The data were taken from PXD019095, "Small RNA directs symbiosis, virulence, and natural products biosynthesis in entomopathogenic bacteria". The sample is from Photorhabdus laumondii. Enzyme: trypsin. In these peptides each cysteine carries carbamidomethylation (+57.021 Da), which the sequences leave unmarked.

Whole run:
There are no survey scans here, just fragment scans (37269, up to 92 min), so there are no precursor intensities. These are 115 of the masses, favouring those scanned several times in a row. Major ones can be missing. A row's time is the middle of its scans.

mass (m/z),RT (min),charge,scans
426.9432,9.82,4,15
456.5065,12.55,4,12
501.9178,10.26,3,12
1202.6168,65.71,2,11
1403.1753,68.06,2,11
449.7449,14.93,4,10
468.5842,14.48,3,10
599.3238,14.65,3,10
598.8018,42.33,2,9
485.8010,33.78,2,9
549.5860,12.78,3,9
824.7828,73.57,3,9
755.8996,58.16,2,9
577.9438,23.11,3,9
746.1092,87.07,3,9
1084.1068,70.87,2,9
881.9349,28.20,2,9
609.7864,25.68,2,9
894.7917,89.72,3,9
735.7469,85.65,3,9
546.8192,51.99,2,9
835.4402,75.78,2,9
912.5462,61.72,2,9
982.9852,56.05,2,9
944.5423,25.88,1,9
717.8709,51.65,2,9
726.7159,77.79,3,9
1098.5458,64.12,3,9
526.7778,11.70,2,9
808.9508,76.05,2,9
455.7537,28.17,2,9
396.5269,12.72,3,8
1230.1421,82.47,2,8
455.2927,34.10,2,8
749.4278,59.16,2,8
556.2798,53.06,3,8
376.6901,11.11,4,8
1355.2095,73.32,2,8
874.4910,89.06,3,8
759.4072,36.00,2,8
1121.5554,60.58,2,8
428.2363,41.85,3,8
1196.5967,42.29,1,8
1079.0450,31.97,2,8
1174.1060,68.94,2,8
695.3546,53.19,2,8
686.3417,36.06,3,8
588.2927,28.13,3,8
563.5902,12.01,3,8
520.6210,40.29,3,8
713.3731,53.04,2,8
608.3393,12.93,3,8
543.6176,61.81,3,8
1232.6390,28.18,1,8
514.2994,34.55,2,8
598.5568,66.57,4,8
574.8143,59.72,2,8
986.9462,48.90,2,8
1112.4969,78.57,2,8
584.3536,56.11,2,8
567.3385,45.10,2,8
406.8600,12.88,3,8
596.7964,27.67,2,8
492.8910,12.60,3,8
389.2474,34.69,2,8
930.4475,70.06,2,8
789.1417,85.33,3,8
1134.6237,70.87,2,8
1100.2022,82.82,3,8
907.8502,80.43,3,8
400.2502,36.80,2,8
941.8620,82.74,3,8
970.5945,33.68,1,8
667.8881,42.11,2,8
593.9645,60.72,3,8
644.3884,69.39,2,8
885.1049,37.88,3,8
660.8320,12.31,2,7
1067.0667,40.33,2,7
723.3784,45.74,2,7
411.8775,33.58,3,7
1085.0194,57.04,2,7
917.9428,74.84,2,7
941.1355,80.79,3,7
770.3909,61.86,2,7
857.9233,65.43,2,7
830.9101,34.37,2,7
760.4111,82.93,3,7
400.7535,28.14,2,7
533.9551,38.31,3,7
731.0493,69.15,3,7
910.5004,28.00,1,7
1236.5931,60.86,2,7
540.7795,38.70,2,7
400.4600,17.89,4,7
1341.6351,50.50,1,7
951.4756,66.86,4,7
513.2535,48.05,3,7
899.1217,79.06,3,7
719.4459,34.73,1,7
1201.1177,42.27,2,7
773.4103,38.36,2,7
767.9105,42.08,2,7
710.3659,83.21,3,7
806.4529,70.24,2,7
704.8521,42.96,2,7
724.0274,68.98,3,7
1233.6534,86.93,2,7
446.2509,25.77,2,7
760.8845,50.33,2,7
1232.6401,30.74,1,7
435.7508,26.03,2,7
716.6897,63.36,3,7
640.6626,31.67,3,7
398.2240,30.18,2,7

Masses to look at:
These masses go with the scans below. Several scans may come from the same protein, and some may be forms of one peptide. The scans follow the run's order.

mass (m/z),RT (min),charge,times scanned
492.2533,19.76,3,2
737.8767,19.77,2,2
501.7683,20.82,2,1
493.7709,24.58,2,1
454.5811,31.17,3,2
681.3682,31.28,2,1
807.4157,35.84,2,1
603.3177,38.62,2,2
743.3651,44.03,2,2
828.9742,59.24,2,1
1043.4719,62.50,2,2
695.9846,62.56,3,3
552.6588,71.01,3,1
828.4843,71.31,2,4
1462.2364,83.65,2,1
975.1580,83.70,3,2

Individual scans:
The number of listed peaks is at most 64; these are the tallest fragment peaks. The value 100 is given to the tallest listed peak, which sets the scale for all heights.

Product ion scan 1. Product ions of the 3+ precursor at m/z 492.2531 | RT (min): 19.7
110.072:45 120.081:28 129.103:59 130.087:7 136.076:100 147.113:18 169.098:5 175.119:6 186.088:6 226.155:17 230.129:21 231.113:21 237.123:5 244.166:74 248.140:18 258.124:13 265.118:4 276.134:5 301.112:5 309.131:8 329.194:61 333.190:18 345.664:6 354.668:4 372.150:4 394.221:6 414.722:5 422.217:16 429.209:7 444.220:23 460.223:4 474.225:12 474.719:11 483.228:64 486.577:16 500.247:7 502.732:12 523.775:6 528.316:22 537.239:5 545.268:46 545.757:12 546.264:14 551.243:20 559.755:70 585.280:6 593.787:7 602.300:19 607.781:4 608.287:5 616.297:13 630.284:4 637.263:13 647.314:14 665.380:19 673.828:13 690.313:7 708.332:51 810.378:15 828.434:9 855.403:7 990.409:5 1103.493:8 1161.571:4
First choice: KGQDAFYHGNIPK [confident, 99%]
Peak assignments: 147.113 [y1], 244.166 [y2], 528.316 [y5], 665.380 [y6], 333.190 [y6^2+], 828.434 [y7], 414.722 [y7^2+], 523.775 [y9^2+], 1161.571 [y10], 673.828 [y12^2+], 429.209 [b4], 500.247 [b5], 647.314 [b6], 810.378 [b7], 474.225 [b8^2+], 502.732 [b9^2+], 559.755 [b10^2+], 616.297 [b11^2+], 129.103 [y1-H2O], 130.087 [y1-NH3], 226.155 [y2-H2O], 169.098 [b2-NH3], 630.284 [b6-NH3], 551.243 [b10-NH3^2+], 607.781 [b11-NH3^2+], 486.577 [precursor-NH3^3+], 186.088 [internal-GQ], 301.112 [internal-GQD], 309.131 [internal-HGN], 372.150 [internal-GQDA], 422.217 [internal-HGNI], 110.072 [imm. H], 120.081 [imm. F], 136.076 [imm. Y], 474.719 [b8^2+ isotope], 608.287 [b11-NH3^2+ isotope]
Probably co-isolated: QFYTDGPR, 2+, precursor 492.23. Ions: 175.119 [y1], 276.134 [b2], 329.194 [y3], 444.220 [y4], 545.268 [y5], 708.332 [y6], 855.403 [y7]

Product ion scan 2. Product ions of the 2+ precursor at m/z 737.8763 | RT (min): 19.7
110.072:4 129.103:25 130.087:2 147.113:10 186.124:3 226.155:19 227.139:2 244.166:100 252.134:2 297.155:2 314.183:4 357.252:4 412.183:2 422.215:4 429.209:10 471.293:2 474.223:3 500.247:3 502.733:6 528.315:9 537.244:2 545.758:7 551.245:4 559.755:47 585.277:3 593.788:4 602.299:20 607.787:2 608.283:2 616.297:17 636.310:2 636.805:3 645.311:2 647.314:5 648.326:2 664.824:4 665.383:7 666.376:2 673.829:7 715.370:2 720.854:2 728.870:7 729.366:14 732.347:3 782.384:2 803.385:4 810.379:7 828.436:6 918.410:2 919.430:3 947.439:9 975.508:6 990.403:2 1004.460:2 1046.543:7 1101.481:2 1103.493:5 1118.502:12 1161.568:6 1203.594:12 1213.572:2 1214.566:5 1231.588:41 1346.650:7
The same neutral mass as scan 1, in a different charge state and at about the same time. The peaks in common include scan 1's b10^2+, b11^2+, y1, y2, y5, y7, y10 and y12^2+.
First choice: KGQDAFYHGNIPK [confident, 99%]
Peak assignments: 147.113 [y1], 244.166 [y2], 357.252 [y3], 471.293 [y4], 528.315 [y5], 828.436 [y7], 975.508 [y8], 1046.543 [y9], 1161.568 [y10], 645.311 [y11^2+], 1346.650 [y12], 673.829 [y12^2+], 186.124 [b2], 314.183 [b3], 429.209 [b4], 500.247 [b5], 647.314 [b6], 810.379 [b7], 947.439 [b8], 474.223 [b8^2+], 1004.460 [b9], 502.733 [b9^2+], 1118.502 [b10], 559.755 [b10^2+], 1231.588 [b11], 616.297 [b11^2+], 664.824 [b12^2+], 129.103 [y1-H2O], 130.087 [y1-NH3], 226.155 [y2-H2O], 227.139 [y2-NH3], 636.310 [y11-H2O^2+], 636.805 [y11-NH3^2+], 297.155 [b3-NH3], 412.183 [b4-NH3], 1101.481 [b10-NH3], 551.245 [b10-NH3^2+], 1213.572 [b11-H2O], 1214.566 [b11-NH3], 607.787 [b11-NH3^2+], 782.384 [a7], 1203.594 [a11], 728.870 [precursor-H2O^2+], 729.366 [precursor-NH3^2+], 422.215 [internal-HGNI], 110.072 [imm. H], 608.283 [b11-NH3^2+ isotope], 648.326 [b6 isotope]

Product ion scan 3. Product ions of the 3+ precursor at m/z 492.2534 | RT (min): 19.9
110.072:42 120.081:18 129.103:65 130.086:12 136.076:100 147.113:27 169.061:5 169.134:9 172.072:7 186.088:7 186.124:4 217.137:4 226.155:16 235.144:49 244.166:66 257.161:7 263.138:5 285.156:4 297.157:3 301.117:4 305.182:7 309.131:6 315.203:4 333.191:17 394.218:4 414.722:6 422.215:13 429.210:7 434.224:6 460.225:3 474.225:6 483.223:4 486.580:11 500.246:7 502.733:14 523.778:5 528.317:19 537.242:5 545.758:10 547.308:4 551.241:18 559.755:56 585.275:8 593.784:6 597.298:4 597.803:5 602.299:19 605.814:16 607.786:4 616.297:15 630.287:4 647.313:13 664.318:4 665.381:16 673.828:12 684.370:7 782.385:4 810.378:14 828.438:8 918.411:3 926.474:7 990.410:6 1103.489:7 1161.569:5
Same neutral mass as scan 2, at another charge and at about the same time. Recurring here: scan 2's b10^2+, b11^2+, y1, y2, y5, y7, y10 and y12^2+.
First choice: KGQDAFYHGNIPK [confident, 99%]
Peak assignments: 147.113 [y1], 244.166 [y2], 528.317 [y5], 665.381 [y6], 333.191 [y6^2+], 828.438 [y7], 414.722 [y7^2+], 523.778 [y9^2+], 1161.569 [y10], 673.828 [y12^2+], 186.124 [b2], 429.210 [b4], 500.246 [b5], 647.313 [b6], 810.378 [b7], 474.225 [b8^2+], 502.733 [b9^2+], 559.755 [b10^2+], 616.297 [b11^2+], 129.103 [y1-H2O], 130.086 [y1-NH3], 226.155 [y2-H2O], 297.157 [b3-NH3], 483.223 [b5-NH3], 630.287 [b6-NH3], 551.241 [b10-NH3^2+], 607.786 [b11-NH3^2+], 782.385 [a7], 486.580 [precursor-NH3^3+], 172.072 [internal-GN], 186.088 [internal-GQ], 285.156 [internal-GNI], 301.117 [internal-GQD], 309.131 [internal-HGN], 422.215 [internal-HGNI], 110.072 [imm. H], 120.081 [imm. F], 136.076 [imm. Y]

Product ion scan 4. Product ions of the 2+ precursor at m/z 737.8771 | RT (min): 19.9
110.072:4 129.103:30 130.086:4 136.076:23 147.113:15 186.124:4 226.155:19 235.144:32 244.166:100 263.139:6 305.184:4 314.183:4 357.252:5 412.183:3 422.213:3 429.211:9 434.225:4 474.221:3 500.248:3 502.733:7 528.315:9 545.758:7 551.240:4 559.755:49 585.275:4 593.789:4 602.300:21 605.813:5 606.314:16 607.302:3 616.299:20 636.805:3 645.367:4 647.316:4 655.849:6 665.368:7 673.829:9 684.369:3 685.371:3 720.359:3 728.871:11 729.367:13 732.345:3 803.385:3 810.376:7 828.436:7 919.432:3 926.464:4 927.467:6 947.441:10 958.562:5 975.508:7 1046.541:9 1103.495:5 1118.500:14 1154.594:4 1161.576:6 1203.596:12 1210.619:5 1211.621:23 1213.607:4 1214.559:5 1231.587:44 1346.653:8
Same neutral mass as scan 3, at another charge and at about the same time. Shared peaks include scan 3's b11^2+, y1, y2, y5, y6, y7, y10 and y12^2+.
First choice: KGQDAFYHGNIPK [confident, 99%]
Peak assignments: 147.113 [y1], 244.166 [y2], 357.252 [y3], 528.315 [y5], 665.368 [y6], 828.436 [y7], 975.508 [y8], 1046.541 [y9], 1161.576 [y10], 1346.653 [y12], 673.829 [y12^2+], 186.124 [b2], 314.183 [b3], 429.211 [b4], 500.248 [b5], 647.316 [b6], 810.376 [b7], 947.441 [b8], 474.221 [b8^2+], 502.733 [b9^2+], 1118.500 [b10], 559.755 [b10^2+], 1231.587 [b11], 616.299 [b11^2+], 129.103 [y1-H2O], 130.086 [y1-NH3], 226.155 [y2-H2O], 636.805 [y11-NH3^2+], 412.183 [b4-NH3], 551.240 [b10-NH3^2+], 1214.559 [b11-NH3], 919.432 [a8], 1203.596 [a11], 728.871 [precursor-H2O^2+], 729.367 [precursor-NH3^2+], 422.213 [internal-HGNI], 110.072 [imm. H], 136.076 [imm. Y]

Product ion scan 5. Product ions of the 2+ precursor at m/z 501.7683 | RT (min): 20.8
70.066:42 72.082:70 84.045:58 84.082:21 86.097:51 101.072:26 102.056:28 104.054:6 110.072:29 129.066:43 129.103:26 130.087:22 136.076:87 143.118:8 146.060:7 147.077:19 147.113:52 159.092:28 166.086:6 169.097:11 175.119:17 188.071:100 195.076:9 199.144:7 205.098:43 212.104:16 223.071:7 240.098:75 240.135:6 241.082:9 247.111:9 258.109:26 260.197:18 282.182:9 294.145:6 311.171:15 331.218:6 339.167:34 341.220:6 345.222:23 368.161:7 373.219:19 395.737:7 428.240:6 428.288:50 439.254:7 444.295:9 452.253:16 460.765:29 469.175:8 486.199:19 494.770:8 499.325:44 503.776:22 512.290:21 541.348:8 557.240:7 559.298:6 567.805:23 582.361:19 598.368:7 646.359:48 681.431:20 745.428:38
First choice: EQVM[Oxidation]APAIK [confident, 99%]
Peak assignments: 147.113 [y1], 260.197 [y2], 428.288 [y4], 499.325 [y5], 646.359 [y6], 745.428 [y7], 373.219 [y7^2+], 258.109 [b2], 129.103 [y1-H2O], 130.087 [y1-NH3], 582.361 [y6-CH4SO], 681.431 [y7-CH4SO], 341.220 [y7-CH4SO^2+], 240.098 [b2-H2O], 241.082 [b2-NH3], 339.167 [b3-H2O], 486.199 [b4-H2O], 557.240 [b5-H2O], 102.056 [a1], 169.097 [internal-AP], 240.135 [internal-APA], 247.111 [internal-VM[Oxidation]], 282.182 [internal-PAI], 70.066 [imm. P], 72.082 [imm. V], 84.045 [imm. E-H2O], 84.082 [imm. K-NH3], 86.097 [imm. L/I], 101.072 [imm. Q], 104.054 [imm. M]

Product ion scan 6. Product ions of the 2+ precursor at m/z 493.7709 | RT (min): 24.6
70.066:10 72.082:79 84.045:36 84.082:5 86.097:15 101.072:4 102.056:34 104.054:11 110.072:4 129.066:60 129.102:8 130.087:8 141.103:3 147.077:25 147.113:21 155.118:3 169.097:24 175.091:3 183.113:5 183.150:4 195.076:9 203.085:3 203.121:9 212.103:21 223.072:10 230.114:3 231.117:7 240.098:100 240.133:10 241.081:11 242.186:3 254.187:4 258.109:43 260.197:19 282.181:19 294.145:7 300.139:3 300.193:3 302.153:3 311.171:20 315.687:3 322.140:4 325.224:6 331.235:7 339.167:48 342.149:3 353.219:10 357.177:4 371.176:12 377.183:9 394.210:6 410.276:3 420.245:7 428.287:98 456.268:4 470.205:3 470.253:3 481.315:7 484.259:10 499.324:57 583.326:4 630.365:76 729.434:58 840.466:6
Against scan 5, the neutral mass is about 15.99 Da lighter. The peaks in common include scan 5's b2, y1, y2, y4 and y5. Moved by the same mass: that scan's y6 to 630.365, y7 to 729.434.
First choice: EQVMAPAIK [confident, 99%]
Peak assignments: 147.113 [y1], 260.197 [y2], 331.235 [y3], 428.287 [y4], 499.324 [y5], 630.365 [y6], 315.687 [y6^2+], 729.434 [y7], 258.109 [b2], 357.177 [b3], 129.102 [y1-H2O], 130.087 [y1-NH3], 242.186 [y2-H2O], 410.276 [y4-H2O], 840.466 [y8-NH3], 240.098 [b2-H2O], 241.081 [b2-NH3], 339.167 [b3-H2O], 470.205 [b4-H2O], 102.056 [a1], 230.114 [a2], 141.103 [internal-AP-CO], 169.097 [internal-AP], 175.091 [internal-MA-CO], 203.085 [internal-MA], 203.121 [internal-VM-CO], 231.117 [internal-VM], 240.133 [internal-APA], 282.181 [internal-PAI], 300.139 [internal-MAP], 302.153 [internal-VMA], 353.219 [internal-APAI], 371.176 [internal-MAPA], 70.066 [imm. P], 72.082 [imm. V], 84.045 [imm. E-H2O], 84.082 [imm. K-NH3], 86.097 [imm. L/I], 101.072 [imm. Q], 104.054 [imm. M]

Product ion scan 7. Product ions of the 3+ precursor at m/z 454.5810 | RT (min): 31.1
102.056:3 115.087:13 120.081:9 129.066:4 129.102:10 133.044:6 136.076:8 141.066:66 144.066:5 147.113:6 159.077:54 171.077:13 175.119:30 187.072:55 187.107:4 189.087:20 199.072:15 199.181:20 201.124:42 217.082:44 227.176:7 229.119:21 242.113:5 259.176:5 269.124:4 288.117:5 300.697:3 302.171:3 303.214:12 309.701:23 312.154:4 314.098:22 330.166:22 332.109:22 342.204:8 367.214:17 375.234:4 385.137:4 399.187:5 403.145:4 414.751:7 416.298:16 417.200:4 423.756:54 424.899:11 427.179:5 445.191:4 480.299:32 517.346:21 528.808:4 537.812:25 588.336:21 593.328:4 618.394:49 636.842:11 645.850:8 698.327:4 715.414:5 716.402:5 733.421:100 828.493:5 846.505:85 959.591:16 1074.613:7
First choice: ADTDILDTTIKR [confident, 99%]
Peak assignments: 175.119 [y1], 303.214 [y2], 416.298 [y3], 517.346 [y4], 259.176 [y4^2+], 618.394 [y5], 309.701 [y5^2+], 733.421 [y6], 367.214 [y6^2+], 846.505 [y7], 423.756 [y7^2+], 959.591 [y8], 480.299 [y8^2+], 1074.613 [y9], 537.812 [y9^2+], 588.336 [y10^2+], 645.850 [y11^2+], 187.072 [b2], 288.117 [b3], 403.145 [b4], 300.697 [y5-H2O^2+], 715.414 [y6-H2O], 716.402 [y6-NH3], 828.493 [y7-H2O], 414.751 [y7-H2O^2+], 528.808 [y9-H2O^2+], 636.842 [y11-H2O^2+], 385.137 [b4-H2O], 159.077 [a2], 189.087 [internal-DT-CO], 199.072 [internal-DT-H2O], 199.181 [internal-IL-CO], 201.124 [internal-DI-CO], 217.082 [internal-DT], 227.176 [internal-IL], 229.119 [internal-DI], 312.154 [internal-TDI-H2O], 314.098 [internal-DTD-H2O], 330.166 [internal-TDI], 332.109 [internal-DTD], 342.204 [internal-DIL], 445.191 [internal-DTDI]

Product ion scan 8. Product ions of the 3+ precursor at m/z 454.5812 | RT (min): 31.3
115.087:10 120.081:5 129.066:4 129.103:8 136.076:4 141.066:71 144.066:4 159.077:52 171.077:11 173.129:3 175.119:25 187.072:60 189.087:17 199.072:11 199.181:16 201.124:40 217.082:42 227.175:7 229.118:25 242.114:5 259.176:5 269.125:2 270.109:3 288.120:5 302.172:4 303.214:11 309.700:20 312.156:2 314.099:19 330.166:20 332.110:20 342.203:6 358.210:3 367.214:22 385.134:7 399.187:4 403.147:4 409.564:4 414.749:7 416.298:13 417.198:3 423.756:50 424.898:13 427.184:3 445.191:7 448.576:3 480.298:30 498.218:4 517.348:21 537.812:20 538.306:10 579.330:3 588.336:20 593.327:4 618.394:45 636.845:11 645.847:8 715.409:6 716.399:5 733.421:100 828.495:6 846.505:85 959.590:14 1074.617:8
The same precursor as scan 7 and at about the same time. Recurring here: that scan's y7, y7^2+, y8, y8^2+, y9, y9^2+, y10^2+ and y11^2+.
First choice: ADTDILDTTIKR [confident, 99%]
Peak assignments: 175.119 [y1], 303.214 [y2], 416.298 [y3], 517.348 [y4], 259.176 [y4^2+], 618.394 [y5], 309.700 [y5^2+], 733.421 [y6], 367.214 [y6^2+], 846.505 [y7], 423.756 [y7^2+], 959.590 [y8], 480.298 [y8^2+], 1074.617 [y9], 537.812 [y9^2+], 588.336 [y10^2+], 645.847 [y11^2+], 187.072 [b2], 288.120 [b3], 403.147 [b4], 715.409 [y6-H2O], 716.399 [y6-NH3], 358.210 [y6-H2O^2+], 828.495 [y7-H2O], 414.749 [y7-H2O^2+], 579.330 [y10-H2O^2+], 636.845 [y11-H2O^2+], 270.109 [b3-H2O], 385.134 [b4-H2O], 498.218 [b5-H2O], 159.077 [a2], 448.576 [precursor-H2O^3+], 189.087 [internal-DT-CO], 199.072 [internal-DT-H2O], 199.181 [internal-IL-CO], 201.124 [internal-DI-CO], 217.082 [internal-DT], 227.175 [internal-IL], 229.118 [internal-DI], 312.156 [internal-TDI-H2O], 314.099 [internal-DTD-H2O], 330.166 [internal-TDI], 332.110 [internal-DTD], 342.203 [internal-DIL], 445.191 [internal-DTDI], 538.306 [y9^2+ isotope]

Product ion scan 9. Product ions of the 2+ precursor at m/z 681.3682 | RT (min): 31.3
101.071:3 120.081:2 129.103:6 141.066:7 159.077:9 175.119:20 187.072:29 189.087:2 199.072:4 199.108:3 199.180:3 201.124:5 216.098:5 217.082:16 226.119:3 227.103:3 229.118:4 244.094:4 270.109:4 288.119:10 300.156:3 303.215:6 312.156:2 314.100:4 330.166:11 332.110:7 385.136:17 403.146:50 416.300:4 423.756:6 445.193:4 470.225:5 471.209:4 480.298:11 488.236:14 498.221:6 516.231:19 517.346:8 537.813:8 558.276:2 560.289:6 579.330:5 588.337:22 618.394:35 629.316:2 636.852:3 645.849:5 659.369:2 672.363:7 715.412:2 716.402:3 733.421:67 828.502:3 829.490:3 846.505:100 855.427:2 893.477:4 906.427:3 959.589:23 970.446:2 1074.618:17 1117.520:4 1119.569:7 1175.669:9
The same neutral mass as scan 8, at another charge and at about the same time. The peaks in common include scan 8's y7, y7^2+, y8, y8^2+, y9, y9^2+, y10^2+ and y11^2+.
First choice: ADTDILDTTIKR [confident, 99%]
Peak assignments: 175.119 [y1], 303.215 [y2], 416.300 [y3], 517.346 [y4], 618.394 [y5], 733.421 [y6], 846.505 [y7], 423.756 [y7^2+], 959.589 [y8], 480.298 [y8^2+], 1074.618 [y9], 537.813 [y9^2+], 1175.669 [y10], 588.337 [y10^2+], 645.849 [y11^2+], 187.072 [b2], 288.119 [b3], 403.146 [b4], 516.231 [b5], 629.316 [b6], 715.412 [y6-H2O], 716.402 [y6-NH3], 828.502 [y7-H2O], 579.330 [y10-H2O^2+], 270.109 [b3-H2O], 385.136 [b4-H2O], 498.221 [b5-H2O], 159.077 [a2], 488.236 [a5], 672.363 [precursor-H2O^2+], 189.087 [internal-DT-CO], 199.072 [internal-DT-H2O], 201.124 [internal-DI-CO], 217.082 [internal-DT], 229.118 [internal-DI], 312.156 [internal-TDI-H2O], 314.100 [internal-DTD-H2O], 330.166 [internal-TDI], 332.110 [internal-DTD], 445.193 [internal-DTDI]

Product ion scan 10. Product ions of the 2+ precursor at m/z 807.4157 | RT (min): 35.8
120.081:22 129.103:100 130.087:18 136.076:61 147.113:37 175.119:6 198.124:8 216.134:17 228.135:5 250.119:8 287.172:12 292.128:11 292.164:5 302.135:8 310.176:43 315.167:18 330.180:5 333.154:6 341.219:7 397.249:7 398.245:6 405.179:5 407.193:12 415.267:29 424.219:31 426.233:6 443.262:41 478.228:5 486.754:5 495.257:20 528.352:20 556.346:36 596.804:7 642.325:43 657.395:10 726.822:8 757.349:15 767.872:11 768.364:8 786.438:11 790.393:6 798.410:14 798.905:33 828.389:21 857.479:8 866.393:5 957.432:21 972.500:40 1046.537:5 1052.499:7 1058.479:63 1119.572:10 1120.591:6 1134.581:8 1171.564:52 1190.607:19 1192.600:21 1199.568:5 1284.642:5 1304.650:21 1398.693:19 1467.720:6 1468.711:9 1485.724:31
First choice: KSGGIITEADFANYK [confident, 99%]
Peak assignments: 147.113 [y1], 310.176 [y2], 424.219 [y3], 495.257 [y4], 642.325 [y5], 757.349 [y6], 828.389 [y7], 957.432 [y8], 1058.479 [y9], 1171.564 [y10], 1284.642 [y11], 1398.693 [y13], 1485.724 [y14], 216.134 [b2], 330.180 [b4], 443.262 [b5], 556.346 [b6], 657.395 [b7], 786.438 [b8], 857.479 [b9], 972.500 [b10], 486.754 [b10^2+], 1119.572 [b11], 1190.607 [b12], 1304.650 [b13], 1467.720 [b14], 129.103 [y1-H2O], 130.087 [y1-NH3], 292.164 [y2-H2O], 407.193 [y3-NH3], 478.228 [y4-NH3], 198.124 [b2-H2O], 426.233 [b5-NH3], 415.267 [a5], 528.352 [a6], 798.410 [precursor-H2O^2+], 798.905 [precursor-NH3^2+], 228.135 [internal-GGI], 302.135 [internal-TEA], 315.167 [internal-SGGI], 333.154 [internal-FAN], 341.219 [internal-GGII], 405.179 [internal-ADFA], 120.081 [imm. F], 136.076 [imm. Y], 1120.591 [b11 isotope], 1468.711 [b14 isotope]

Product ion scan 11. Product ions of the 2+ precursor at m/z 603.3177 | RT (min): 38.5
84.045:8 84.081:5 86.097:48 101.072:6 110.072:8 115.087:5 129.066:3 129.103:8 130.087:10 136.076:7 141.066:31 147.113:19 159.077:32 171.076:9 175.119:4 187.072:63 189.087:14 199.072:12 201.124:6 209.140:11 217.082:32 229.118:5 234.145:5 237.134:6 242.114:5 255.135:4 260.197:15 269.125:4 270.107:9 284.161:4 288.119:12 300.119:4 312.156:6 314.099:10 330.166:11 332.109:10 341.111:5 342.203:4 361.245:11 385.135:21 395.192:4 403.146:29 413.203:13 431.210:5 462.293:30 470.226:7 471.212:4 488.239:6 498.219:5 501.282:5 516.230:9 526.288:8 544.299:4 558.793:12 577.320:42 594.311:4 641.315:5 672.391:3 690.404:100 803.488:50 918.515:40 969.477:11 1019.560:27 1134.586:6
Against scan 7, the neutral mass is about 156.10 Da lighter. The peaks in common include that scan's b2, b3 and b4. Moved by the same mass: scan 7's y2 to 147.113 (y1 here), y3 to 260.197 (y2 here), y4 to 361.245 (y3 here), y5 to 462.293 (y4 here), y6 to 577.320 (y5 here).
First choice: ADTDILDTTIK [confident, 99%]
Peak assignments: 147.113 [y1], 260.197 [y2], 361.245 [y3], 462.293 [y4], 577.320 [y5], 690.404 [y6], 803.488 [y7], 918.515 [y8], 1019.560 [y9], 1134.586 [y10], 187.072 [b2], 288.119 [b3], 403.146 [b4], 516.230 [b5], 129.103 [y1-H2O], 130.087 [y1-NH3], 672.391 [y6-H2O], 501.282 [y9-H2O^2+], 558.793 [y10-H2O^2+], 270.107 [b3-H2O], 385.135 [b4-H2O], 498.219 [b5-H2O], 159.077 [a2], 488.239 [a5], 594.311 [precursor-H2O^2+], 189.087 [internal-DT-CO], 199.072 [internal-DT-H2O], 201.124 [internal-DI-CO], 217.082 [internal-DT], 229.118 [internal-DI], 312.156 [internal-TDI-H2O], 314.099 [internal-DTD-H2O], 330.166 [internal-TDI], 332.109 [internal-DTD], 342.203 [internal-DIL], 431.210 [internal-LDTT], 84.081 [imm. K-NH3], 86.097 [imm. L/I]

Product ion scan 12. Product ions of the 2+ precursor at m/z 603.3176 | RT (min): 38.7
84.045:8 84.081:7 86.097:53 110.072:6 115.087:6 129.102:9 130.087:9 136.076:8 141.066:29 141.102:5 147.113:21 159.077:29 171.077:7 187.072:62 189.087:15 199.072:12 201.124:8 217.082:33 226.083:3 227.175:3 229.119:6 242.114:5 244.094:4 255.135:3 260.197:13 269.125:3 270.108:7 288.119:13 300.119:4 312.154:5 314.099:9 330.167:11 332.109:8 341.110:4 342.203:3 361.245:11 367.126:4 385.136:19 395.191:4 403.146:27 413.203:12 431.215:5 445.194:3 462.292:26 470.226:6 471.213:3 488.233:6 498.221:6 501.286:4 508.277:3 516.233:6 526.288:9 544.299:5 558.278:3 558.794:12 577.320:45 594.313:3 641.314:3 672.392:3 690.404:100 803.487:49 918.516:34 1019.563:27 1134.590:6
The same precursor as scan 11 and at about the same time. Shared peaks include that scan's y3, y4, y5, y6, y7, y8, y9 and y10.
First choice: ADTDILDTTIK [confident, 99%]
Peak assignments: 147.113 [y1], 260.197 [y2], 361.245 [y3], 462.292 [y4], 577.320 [y5], 690.404 [y6], 803.487 [y7], 918.516 [y8], 1019.563 [y9], 1134.590 [y10], 187.072 [b2], 288.119 [b3], 403.146 [b4], 516.233 [b5], 129.102 [y1-H2O], 130.087 [y1-NH3], 672.392 [y6-H2O], 558.794 [y10-H2O^2+], 270.108 [b3-H2O], 385.136 [b4-H2O], 498.221 [b5-H2O], 159.077 [a2], 488.233 [a5], 594.313 [precursor-H2O^2+], 189.087 [internal-DT-CO], 199.072 [internal-DT-H2O], 201.124 [internal-DI-CO], 217.082 [internal-DT], 227.175 [internal-IL], 229.119 [internal-DI], 312.154 [internal-TDI-H2O], 314.099 [internal-DTD-H2O], 330.167 [internal-TDI], 332.109 [internal-DTD], 342.203 [internal-DIL], 431.215 [internal-LDTT], 445.194 [internal-DTDI], 84.081 [imm. K-NH3], 86.097 [imm. L/I]

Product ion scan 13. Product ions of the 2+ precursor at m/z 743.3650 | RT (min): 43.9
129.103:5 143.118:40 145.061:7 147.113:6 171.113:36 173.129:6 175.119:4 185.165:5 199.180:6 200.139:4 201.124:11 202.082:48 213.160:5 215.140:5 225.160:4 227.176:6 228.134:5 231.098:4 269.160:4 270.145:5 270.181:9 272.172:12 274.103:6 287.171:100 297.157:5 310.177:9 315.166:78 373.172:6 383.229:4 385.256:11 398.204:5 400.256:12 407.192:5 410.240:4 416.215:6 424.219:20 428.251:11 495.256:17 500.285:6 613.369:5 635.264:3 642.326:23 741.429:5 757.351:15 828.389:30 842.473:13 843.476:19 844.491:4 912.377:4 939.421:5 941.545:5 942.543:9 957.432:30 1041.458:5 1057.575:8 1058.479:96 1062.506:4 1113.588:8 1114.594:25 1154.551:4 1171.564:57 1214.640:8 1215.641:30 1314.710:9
Relative to scan 10, the neutral mass is about 128.10 Da lighter. Recurring here: that scan's y3, y4, y5, y6, y7, y8, y9 and y10. Shifted by that mass: scan 10's b4 to 202.082 (b3 here), b5 to 315.166 (b4 here), b6 to 428.251 (b5 here), b12 to 1062.506 (b11 here).
First choice: SGGIITEADFANYK [confident, 99%]
Peak assignments: 147.113 [y1], 310.177 [y2], 424.219 [y3], 495.256 [y4], 642.326 [y5], 757.351 [y6], 828.389 [y7], 957.432 [y8], 1058.479 [y9], 1171.564 [y10], 145.061 [b2], 202.082 [b3], 315.166 [b4], 428.251 [b5], 1062.506 [b11], 129.103 [y1-H2O], 407.192 [y3-NH3], 939.421 [y8-H2O], 1041.458 [y9-NH3], 297.157 [b4-H2O], 410.240 [b5-H2O], 287.171 [a4], 400.256 [a5], 199.180 [internal-II-CO], 215.140 [internal-IT], 227.176 [internal-II], 228.134 [internal-GGI], 231.098 [internal-TE]
Probably co-isolated: AVVTGDVTQIDLPR, 2+, precursor 742.41. Ions: 171.113 [b2], 175.119 [y1], 270.181 [b3], 272.172 [y2], 385.256 [y3], 500.285 [y4], 613.369 [y5], 741.429 [y6], 842.473 [y7], 941.545 [y8], 1113.588 [y10], 1214.640 [y11]

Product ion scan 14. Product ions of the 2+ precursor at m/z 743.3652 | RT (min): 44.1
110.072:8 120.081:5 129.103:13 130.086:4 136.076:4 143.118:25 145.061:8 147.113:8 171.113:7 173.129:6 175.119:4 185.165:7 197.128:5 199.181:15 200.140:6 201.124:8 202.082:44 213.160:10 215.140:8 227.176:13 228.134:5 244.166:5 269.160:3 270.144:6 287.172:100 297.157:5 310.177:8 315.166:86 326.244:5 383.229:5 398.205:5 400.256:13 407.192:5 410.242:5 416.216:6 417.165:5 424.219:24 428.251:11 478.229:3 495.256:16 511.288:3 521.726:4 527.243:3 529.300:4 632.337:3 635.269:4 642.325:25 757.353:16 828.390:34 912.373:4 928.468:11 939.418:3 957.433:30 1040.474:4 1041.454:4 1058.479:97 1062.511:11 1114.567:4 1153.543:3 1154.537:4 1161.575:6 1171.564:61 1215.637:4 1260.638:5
Same precursor as scan 13 and at about the same time. Recurring here: that scan's y3, y4, y5, y6, y7, y8, y9 and y10.
First choice: SGGIITEADFANYK [confident, 99%]
Peak assignments: 147.113 [y1], 310.177 [y2], 424.219 [y3], 495.256 [y4], 642.325 [y5], 757.353 [y6], 828.390 [y7], 957.433 [y8], 1058.479 [y9], 1171.564 [y10], 145.061 [b2], 202.082 [b3], 315.166 [b4], 428.251 [b5], 529.300 [b6], 1062.511 [b11], 129.103 [y1-H2O], 130.086 [y1-NH3], 407.192 [y3-NH3], 478.229 [y4-NH3], 939.418 [y8-H2O], 1040.474 [y9-H2O], 1041.454 [y9-NH3], 1153.543 [y10-H2O], 1154.537 [y10-NH3], 297.157 [b4-H2O], 410.242 [b5-H2O], 511.288 [b6-H2O], 287.172 [a4], 400.256 [a5], 143.118 [internal-GI-CO], 171.113 [internal-GI], 197.128 [internal-IT-H2O], 199.181 [internal-II-CO], 215.140 [internal-IT], 227.176 [internal-II], 228.134 [internal-GGI], 417.165 [internal-TEAD], 120.081 [imm. F], 136.076 [imm. Y]

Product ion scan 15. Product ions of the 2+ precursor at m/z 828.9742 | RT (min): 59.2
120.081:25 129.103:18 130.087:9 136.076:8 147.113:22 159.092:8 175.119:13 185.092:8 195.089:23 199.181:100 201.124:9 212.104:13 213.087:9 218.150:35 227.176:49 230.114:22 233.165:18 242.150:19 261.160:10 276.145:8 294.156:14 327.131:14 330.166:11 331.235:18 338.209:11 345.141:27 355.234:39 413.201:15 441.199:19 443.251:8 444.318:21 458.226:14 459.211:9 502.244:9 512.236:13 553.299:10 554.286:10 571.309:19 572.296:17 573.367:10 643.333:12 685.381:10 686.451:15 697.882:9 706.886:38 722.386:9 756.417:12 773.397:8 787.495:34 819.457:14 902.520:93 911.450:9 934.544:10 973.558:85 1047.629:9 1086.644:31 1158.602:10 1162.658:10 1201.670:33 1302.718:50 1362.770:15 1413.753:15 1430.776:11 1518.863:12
First choice: LIQTDLAN[Deamidated]TLELIAK [confident, 99%]
Peak assignments: 147.113 [y1], 218.150 [y2], 331.235 [y3], 444.318 [y4], 573.367 [y5], 686.451 [y6], 787.495 [y7], 902.520 [y8], 973.558 [y9], 1086.644 [y10], 1201.670 [y11], 1302.718 [y12], 1430.776 [y13], 227.176 [b2], 355.234 [b3], 571.309 [b5], 129.103 [y1-H2O], 130.087 [y1-NH3], 201.124 [y2-NH3], 443.251 [y8-NH3^2+], 1413.753 [y13-NH3], 706.886 [y13-H2O^2+], 338.209 [b3-NH3], 553.299 [b5-H2O], 554.286 [b5-NH3], 199.181 [a2], 212.104 [internal-QT-H2O], 230.114 [internal-QT], 242.150 [internal-IQ], 327.131 [internal-QTD-H2O], 330.166 [internal-TDL], 345.141 [internal-QTD], 458.226 [internal-IQTD], 459.211 [internal-N[Deamidated]TLE]

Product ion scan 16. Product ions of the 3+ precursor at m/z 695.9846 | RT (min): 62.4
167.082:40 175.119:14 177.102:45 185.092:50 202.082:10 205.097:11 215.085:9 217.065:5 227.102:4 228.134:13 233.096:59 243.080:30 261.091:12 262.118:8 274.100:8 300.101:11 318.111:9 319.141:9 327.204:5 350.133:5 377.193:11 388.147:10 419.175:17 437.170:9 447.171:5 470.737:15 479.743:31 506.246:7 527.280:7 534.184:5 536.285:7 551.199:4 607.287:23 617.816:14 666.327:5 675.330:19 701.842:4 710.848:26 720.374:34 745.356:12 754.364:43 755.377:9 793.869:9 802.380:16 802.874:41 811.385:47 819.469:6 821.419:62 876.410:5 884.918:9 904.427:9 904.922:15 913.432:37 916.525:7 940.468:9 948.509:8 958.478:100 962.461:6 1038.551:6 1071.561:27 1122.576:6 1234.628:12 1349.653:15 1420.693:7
First choice: EMGFNSADYIHTLTEAMR [confident, 99%]
Peak assignments: 175.119 [y1], 377.193 [y3], 607.287 [y5], 720.374 [y6], 821.419 [y7], 958.478 [y8], 479.743 [y8^2+], 1071.561 [y9], 536.285 [y9^2+], 1234.628 [y10], 617.816 [y10^2+], 1349.653 [y11], 675.330 [y11^2+], 1420.693 [y12], 710.848 [y12^2+], 754.364 [y13^2+], 811.385 [y14^2+], 884.918 [y15^2+], 913.432 [y16^2+], 261.091 [b2], 318.111 [b3], 940.468 [y8-H2O], 470.737 [y8-H2O^2+], 527.280 [y9-H2O^2+], 666.327 [y11-H2O^2+], 701.842 [y12-H2O^2+], 745.356 [y13-H2O^2+], 802.380 [y14-H2O^2+], 802.874 [y14-NH3^2+], 876.410 [y15-NH3^2+], 904.427 [y16-H2O^2+], 904.922 [y16-NH3^2+], 243.080 [b2-H2O], 300.101 [b3-H2O], 447.171 [b4-H2O], 233.096 [a2], 177.102 [internal-GF-CO], 202.082 [internal-NS], 205.097 [internal-GF], 262.118 [internal-FN], 274.100 [internal-SAD], 319.141 [internal-GFN], 350.133 [internal-ADY], 388.147 [internal-NSAD], 437.170 [internal-SADY]

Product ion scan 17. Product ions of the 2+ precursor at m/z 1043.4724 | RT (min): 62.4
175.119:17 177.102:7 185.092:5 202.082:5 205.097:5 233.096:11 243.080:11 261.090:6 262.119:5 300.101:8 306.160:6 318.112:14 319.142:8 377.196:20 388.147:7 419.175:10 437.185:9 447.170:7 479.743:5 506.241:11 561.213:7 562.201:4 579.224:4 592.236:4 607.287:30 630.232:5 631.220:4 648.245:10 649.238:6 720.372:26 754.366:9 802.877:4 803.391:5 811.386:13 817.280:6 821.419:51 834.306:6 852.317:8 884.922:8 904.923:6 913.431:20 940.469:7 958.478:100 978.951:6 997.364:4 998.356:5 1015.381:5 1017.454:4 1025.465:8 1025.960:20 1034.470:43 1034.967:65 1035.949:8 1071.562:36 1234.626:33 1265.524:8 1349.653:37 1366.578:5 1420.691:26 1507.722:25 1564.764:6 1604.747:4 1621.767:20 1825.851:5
The same neutral mass as scan 16, in a different charge state and at about the same time. Recurring here: that scan's y9, y10, y11, y12, y13^2+, y14^2+, y15^2+ and y16^2+.
First choice: EMGFNSADYIHTLTEAMR [confident, 99%]
Peak assignments: 175.119 [y1], 306.160 [y2], 377.196 [y3], 506.241 [y4], 607.287 [y5], 720.372 [y6], 821.419 [y7], 958.478 [y8], 1071.562 [y9], 1234.626 [y10], 1349.653 [y11], 1420.691 [y12], 1507.722 [y13], 754.366 [y13^2+], 1621.767 [y14], 811.386 [y14^2+], 884.922 [y15^2+], 1825.851 [y16], 913.431 [y16^2+], 978.951 [y17^2+], 261.090 [b2], 318.112 [b3], 579.224 [b5], 852.317 [b8], 1015.381 [b9], 1265.524 [b11], 1366.578 [b12], 940.469 [y8-H2O], 1604.747 [y14-NH3], 802.877 [y14-NH3^2+], 904.923 [y16-NH3^2+], 243.080 [b2-H2O], 300.101 [b3-H2O], 447.170 [b4-H2O], 561.213 [b5-H2O], 562.201 [b5-NH3], 648.245 [b6-H2O], 834.306 [b8-H2O], 997.364 [b9-H2O], 998.356 [b9-NH3], 233.096 [a2], 1034.470 [precursor-H2O^2+], 1034.967 [precursor-NH3^2+], 177.102 [internal-GF-CO], 202.082 [internal-NS], 205.097 [internal-GF], 262.119 [internal-FN], 319.142 [internal-GFN], 388.147 [internal-NSAD], 649.238 [b6-H2O isotope], 803.391 [y14-NH3^2+ isotope]

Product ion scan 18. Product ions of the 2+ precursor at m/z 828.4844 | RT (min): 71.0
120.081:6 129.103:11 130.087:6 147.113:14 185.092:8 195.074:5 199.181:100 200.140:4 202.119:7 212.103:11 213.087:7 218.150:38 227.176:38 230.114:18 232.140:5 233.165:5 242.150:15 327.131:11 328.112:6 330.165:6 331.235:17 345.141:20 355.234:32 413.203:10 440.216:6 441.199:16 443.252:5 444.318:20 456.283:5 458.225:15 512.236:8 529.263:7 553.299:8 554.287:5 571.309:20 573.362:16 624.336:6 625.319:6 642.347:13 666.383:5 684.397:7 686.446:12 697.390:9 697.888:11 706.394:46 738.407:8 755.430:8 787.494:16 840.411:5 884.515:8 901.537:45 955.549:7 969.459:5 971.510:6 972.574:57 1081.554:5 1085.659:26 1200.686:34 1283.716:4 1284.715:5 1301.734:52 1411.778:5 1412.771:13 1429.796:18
Compared with scan 15, this peptide measures about 0.98 Da lighter. Recurring here: scan 15's b5, y1, y2, y3, y4, y5, y6 and y7. Shifted by that mass: scan 15's y8 to 901.537, y9 to 972.574, y10 to 1085.659, y11 to 1200.686, y12 to 1301.734.
First choice: LIQTDLANTLELIAK [confident, 99%]
Peak assignments: 147.113 [y1], 218.150 [y2], 331.235 [y3], 444.318 [y4], 573.362 [y5], 686.446 [y6], 787.494 [y7], 901.537 [y8], 972.574 [y9], 1085.659 [y10], 1200.686 [y11], 1301.734 [y12], 1429.796 [y13], 227.176 [b2], 355.234 [b3], 456.283 [b4], 571.309 [b5], 684.397 [b6], 755.430 [b7], 129.103 [y1-H2O], 130.087 [y1-NH3], 200.140 [y2-H2O], 884.515 [y8-NH3], 955.549 [y9-NH3], 1283.716 [y12-H2O], 1284.715 [y12-NH3], 1411.778 [y13-H2O], 1412.771 [y13-NH3], 706.394 [y13-H2O^2+], 553.299 [b5-H2O], 554.287 [b5-NH3], 666.383 [b6-H2O], 738.407 [b7-NH3], 199.181 [a2], 202.119 [internal-QT-CO], 212.103 [internal-QT-H2O], 230.114 [internal-QT], 242.150 [internal-IQ], 327.131 [internal-QTD-H2O], 330.165 [internal-TDL], 345.141 [internal-QTD], 458.225 [internal-IQTD]

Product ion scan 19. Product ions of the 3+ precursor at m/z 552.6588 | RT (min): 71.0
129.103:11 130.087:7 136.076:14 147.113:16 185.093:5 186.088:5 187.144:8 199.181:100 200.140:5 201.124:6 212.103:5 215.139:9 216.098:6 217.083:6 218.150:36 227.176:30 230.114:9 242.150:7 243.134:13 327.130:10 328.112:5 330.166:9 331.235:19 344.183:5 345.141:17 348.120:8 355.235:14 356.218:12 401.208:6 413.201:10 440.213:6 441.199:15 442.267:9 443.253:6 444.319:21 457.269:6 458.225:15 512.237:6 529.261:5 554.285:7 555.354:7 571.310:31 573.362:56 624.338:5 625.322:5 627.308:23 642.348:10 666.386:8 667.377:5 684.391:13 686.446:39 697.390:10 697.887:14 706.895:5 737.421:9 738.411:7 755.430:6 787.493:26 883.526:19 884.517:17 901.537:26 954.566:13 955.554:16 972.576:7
The same neutral mass as scan 18, in a different charge state and at about the same time. Recurring here: scan 18's y2, y3, y4, y5, y6, y7, y8 and y9.
First choice: LIQTDLANTLELIAK [confident, 99%]
Peak assignments: 147.113 [y1], 218.150 [y2], 331.235 [y3], 444.319 [y4], 573.362 [y5], 686.446 [y6], 787.493 [y7], 901.537 [y8], 972.576 [y9], 227.176 [b2], 355.235 [b3], 571.310 [b5], 684.391 [b6], 755.430 [b7], 129.103 [y1-H2O], 130.087 [y1-NH3], 200.140 [y2-H2O], 201.124 [y2-NH3], 555.354 [y5-H2O], 883.526 [y8-H2O], 884.517 [y8-NH3], 442.267 [y8-H2O^2+], 954.566 [y9-H2O], 955.554 [y9-NH3], 554.285 [b5-NH3], 666.386 [b6-H2O], 737.421 [b7-H2O], 738.411 [b7-NH3], 199.181 [a2], 186.088 [internal-AN], 187.144 [internal-TL-CO], 212.103 [internal-QT-H2O], 215.139 [internal-TL], 216.098 [internal-NT], 217.083 [internal-TD], 230.114 [internal-QT], 242.150 [internal-IQ], 243.134 [internal-LE], 327.130 [internal-QTD-H2O], 330.166 [internal-TDL], 344.183 [internal-TLE], 345.141 [internal-QTD], 356.218 [internal-LEL], 401.208 [internal-TDLA], 457.269 [internal-TLEL], 458.225 [internal-IQTD]

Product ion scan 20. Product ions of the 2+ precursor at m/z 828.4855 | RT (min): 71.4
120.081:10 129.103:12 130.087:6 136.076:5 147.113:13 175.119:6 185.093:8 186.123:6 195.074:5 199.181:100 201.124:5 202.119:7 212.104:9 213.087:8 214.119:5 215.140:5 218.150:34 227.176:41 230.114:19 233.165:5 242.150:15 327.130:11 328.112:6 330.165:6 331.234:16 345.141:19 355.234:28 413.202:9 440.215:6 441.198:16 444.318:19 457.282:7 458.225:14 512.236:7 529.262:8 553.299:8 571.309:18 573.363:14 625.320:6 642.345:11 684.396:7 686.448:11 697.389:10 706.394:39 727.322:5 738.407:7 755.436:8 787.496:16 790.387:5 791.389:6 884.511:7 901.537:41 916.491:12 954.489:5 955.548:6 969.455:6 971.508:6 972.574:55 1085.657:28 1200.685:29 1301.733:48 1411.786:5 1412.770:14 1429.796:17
The same neutral mass as scan 19, at another charge and at about the same time. Shared peaks include scan 19's y2, y3, y4, y5, y6, y7, y8 and y9.
First choice: LIQTDLANTLELIAK [confident, 99%]
Peak assignments: 147.113 [y1], 218.150 [y2], 331.234 [y3], 444.318 [y4], 573.363 [y5], 686.448 [y6], 787.496 [y7], 901.537 [y8], 972.574 [y9], 1085.657 [y10], 1200.685 [y11], 1301.733 [y12], 1429.796 [y13], 227.176 [b2], 355.234 [b3], 571.309 [b5], 684.396 [b6], 755.436 [b7], 129.103 [y1-H2O], 130.087 [y1-NH3], 201.124 [y2-NH3], 884.511 [y8-NH3], 955.548 [y9-NH3], 1411.786 [y13-H2O], 1412.770 [y13-NH3], 706.394 [y13-H2O^2+], 553.299 [b5-H2O], 738.407 [b7-NH3], 199.181 [a2], 202.119 [internal-QT-CO], 212.104 [internal-QT-H2O], 215.140 [internal-TL], 230.114 [internal-QT], 242.150 [internal-IQ], 327.130 [internal-QTD-H2O], 330.165 [internal-TDL], 345.141 [internal-QTD], 458.225 [internal-IQTD]

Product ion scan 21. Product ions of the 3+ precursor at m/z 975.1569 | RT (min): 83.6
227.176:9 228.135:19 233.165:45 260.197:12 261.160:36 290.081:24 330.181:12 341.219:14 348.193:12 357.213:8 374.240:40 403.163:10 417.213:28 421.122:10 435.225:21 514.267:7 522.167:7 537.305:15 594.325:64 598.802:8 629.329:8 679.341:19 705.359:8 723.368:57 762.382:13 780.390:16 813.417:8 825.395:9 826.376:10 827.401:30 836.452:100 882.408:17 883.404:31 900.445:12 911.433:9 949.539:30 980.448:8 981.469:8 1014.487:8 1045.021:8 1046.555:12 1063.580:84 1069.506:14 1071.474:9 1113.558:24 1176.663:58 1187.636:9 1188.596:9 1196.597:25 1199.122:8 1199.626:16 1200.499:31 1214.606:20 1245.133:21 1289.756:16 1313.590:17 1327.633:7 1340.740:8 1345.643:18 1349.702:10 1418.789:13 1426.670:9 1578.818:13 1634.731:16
First choice: FISSPPPSSGGVTMCEILNILEGYNLK [confident, 99%]
Peak assignments: 260.197 [y2], 374.240 [y3], 537.305 [y4], 594.325 [y5], 723.368 [y6], 836.452 [y7], 949.539 [y8], 1063.580 [y9], 1176.663 [y10], 1289.756 [y11], 1418.789 [y12], 1578.818 [y13], 1196.597 [y22^2+], 1245.133 [y23^2+], 261.160 [b2], 348.193 [b3], 435.225 [b4], 629.329 [b6], 813.417 [b8], 900.445 [b9], 1014.487 [b11], 1113.558 [b12], 1214.606 [b13], 1345.643 [b14], 1634.731 [b16], 357.213 [y3-NH3], 705.359 [y6-H2O], 1046.555 [y9-NH3], 330.181 [b3-H2O], 417.213 [b4-H2O], 514.267 [b5-H2O], 1327.633 [b14-H2O], 233.165 [a2], 227.176 [internal-IL], 228.135 [internal-LN], 290.081 [internal-CE], 341.219 [internal-ILN], 403.163 [internal-CEI], 421.122 [internal-MCE], 522.167 [internal-TMCE]

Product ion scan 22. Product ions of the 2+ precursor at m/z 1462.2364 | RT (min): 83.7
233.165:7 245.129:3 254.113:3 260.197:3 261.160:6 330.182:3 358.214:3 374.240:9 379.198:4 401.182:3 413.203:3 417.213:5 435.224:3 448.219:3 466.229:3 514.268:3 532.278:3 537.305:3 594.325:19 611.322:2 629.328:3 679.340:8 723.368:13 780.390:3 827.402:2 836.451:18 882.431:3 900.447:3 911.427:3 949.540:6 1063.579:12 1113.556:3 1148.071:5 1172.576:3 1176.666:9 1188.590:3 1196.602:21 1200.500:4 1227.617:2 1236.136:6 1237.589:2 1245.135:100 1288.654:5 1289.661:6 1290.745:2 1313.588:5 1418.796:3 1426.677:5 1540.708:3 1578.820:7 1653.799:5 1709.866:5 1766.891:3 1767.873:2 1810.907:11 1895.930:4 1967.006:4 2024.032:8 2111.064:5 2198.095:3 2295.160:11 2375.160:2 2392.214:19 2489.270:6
Same neutral mass as scan 21, at another charge and at about the same time. Recurring here: scan 21's y7, y8, y9, y10, y12, y13, y22^2+ and y23^2+.
First choice: FISSPPPSSGGVTMCEILNILEGYNLK [confident, 99%]
Peak assignments: 260.197 [y2], 374.240 [y3], 537.305 [y4], 594.325 [y5], 723.368 [y6], 836.451 [y7], 949.540 [y8], 1063.579 [y9], 1176.666 [y10], 1418.796 [y12], 1578.820 [y13], 1709.866 [y14], 1810.907 [y15], 1967.006 [y17], 2024.032 [y18], 2111.064 [y19], 2198.095 [y20], 2295.160 [y21], 1148.071 [y21^2+], 2392.214 [y22], 1196.602 [y22^2+], 2489.270 [y23], 1245.135 [y23^2+], 1288.654 [y24^2+], 261.160 [b2], 435.224 [b4], 532.278 [b5], 629.328 [b6], 900.447 [b9], 1113.556 [b12], 2375.160 [y22-NH3], 1236.136 [y23-H2O^2+], 330.182 [b3-H2O], 417.213 [b4-H2O], 514.268 [b5-H2O], 611.322 [b6-H2O], 882.431 [b9-H2O], 233.165 [a2], 379.198 [internal-SPPP], 448.219 [internal-GYNL], 466.229 [internal-PPPSS]

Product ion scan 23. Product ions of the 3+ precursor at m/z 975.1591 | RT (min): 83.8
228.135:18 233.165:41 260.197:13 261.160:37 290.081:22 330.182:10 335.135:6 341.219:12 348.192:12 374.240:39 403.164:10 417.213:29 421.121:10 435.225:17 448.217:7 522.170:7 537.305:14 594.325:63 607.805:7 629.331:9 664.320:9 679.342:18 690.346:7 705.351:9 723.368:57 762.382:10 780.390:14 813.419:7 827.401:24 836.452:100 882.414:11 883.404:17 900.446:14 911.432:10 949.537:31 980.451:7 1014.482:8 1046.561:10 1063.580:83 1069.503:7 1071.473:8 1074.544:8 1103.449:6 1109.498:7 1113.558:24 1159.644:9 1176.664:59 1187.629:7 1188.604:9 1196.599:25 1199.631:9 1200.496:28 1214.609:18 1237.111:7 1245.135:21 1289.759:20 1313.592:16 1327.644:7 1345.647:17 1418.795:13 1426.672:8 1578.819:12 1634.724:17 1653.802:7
Same neutral mass as scan 22, at another charge and at about the same time. The peaks in common include scan 22's y7, y8, y9, y10, y12, y13, y22^2+ and y23^2+.
First choice: FISSPPPSSGGVTMCEILNILEGYNLK [confident, 99%]
Peak assignments: 260.197 [y2], 374.240 [y3], 537.305 [y4], 594.325 [y5], 723.368 [y6], 836.452 [y7], 949.537 [y8], 1063.580 [y9], 1176.664 [y10], 1289.759 [y11], 1418.795 [y12], 1578.819 [y13], 1196.599 [y22^2+], 1245.135 [y23^2+], 261.160 [b2], 348.192 [b3], 435.225 [b4], 629.331 [b6], 813.419 [b8], 900.446 [b9], 1014.482 [b11], 1113.558 [b12], 1214.609 [b13], 1345.647 [b14], 1634.724 [b16], 705.351 [y6-H2O], 1046.561 [y9-NH3], 1159.644 [y10-NH3], 330.182 [b3-H2O], 417.213 [b4-H2O], 1327.644 [b14-H2O], 233.165 [a2], 228.135 [internal-LN], 290.081 [internal-CE], 335.135 [internal-GYN], 341.219 [internal-ILN], 403.164 [internal-CEI], 421.121 [internal-MCE], 448.217 [internal-GYNL], 522.170 [internal-TMCE]

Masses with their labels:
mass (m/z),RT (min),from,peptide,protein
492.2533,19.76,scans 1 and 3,KGQDAFYHGNIPK,ggt
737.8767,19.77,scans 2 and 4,KGQDAFYHGNIPK,ggt
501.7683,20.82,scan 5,EQVM[Oxidation]APAIK,ggt
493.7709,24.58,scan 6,EQVMAPAIK,ggt
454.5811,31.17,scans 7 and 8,ADTDILDTTIKR,ggt
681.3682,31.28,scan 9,ADTDILDTTIKR,ggt
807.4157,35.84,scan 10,KSGGIITEADFANYK,ggt
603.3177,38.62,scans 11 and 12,ADTDILDTTIK,ggt
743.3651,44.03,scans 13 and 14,SGGIITEADFANYK,ggt
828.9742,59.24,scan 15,LIQTDLAN[Deamidated]TLELIAK,ggt
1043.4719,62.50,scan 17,EMGFNSADYIHTLTEAMR,ggt
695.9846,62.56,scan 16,EMGFNSADYIHTLTEAMR,ggt
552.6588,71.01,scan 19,LIQTDLANTLELIAK,ggt
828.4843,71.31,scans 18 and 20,LIQTDLANTLELIAK,ggt
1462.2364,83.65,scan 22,FISSPPPSSGGVTMCEILNILEGYNLK,ggt
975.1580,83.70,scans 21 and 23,FISSPPPSSGGVTMCEILNILEGYNLK,ggt

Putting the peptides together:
- Scans 1, 2, 3, 4, 5, 6, 7, 8, 9, 10, 11, 12, 13, 14, 15, 16, 17, 18, 19, 20, 21, 22 and 23: 9 peptides of Glutathione hydrolase proenzyme (ggt, A0A6L9JMZ4). These scans cover residues 151-159, 170-181, 206-233, 241-255 and 271-315 of its 586 residues.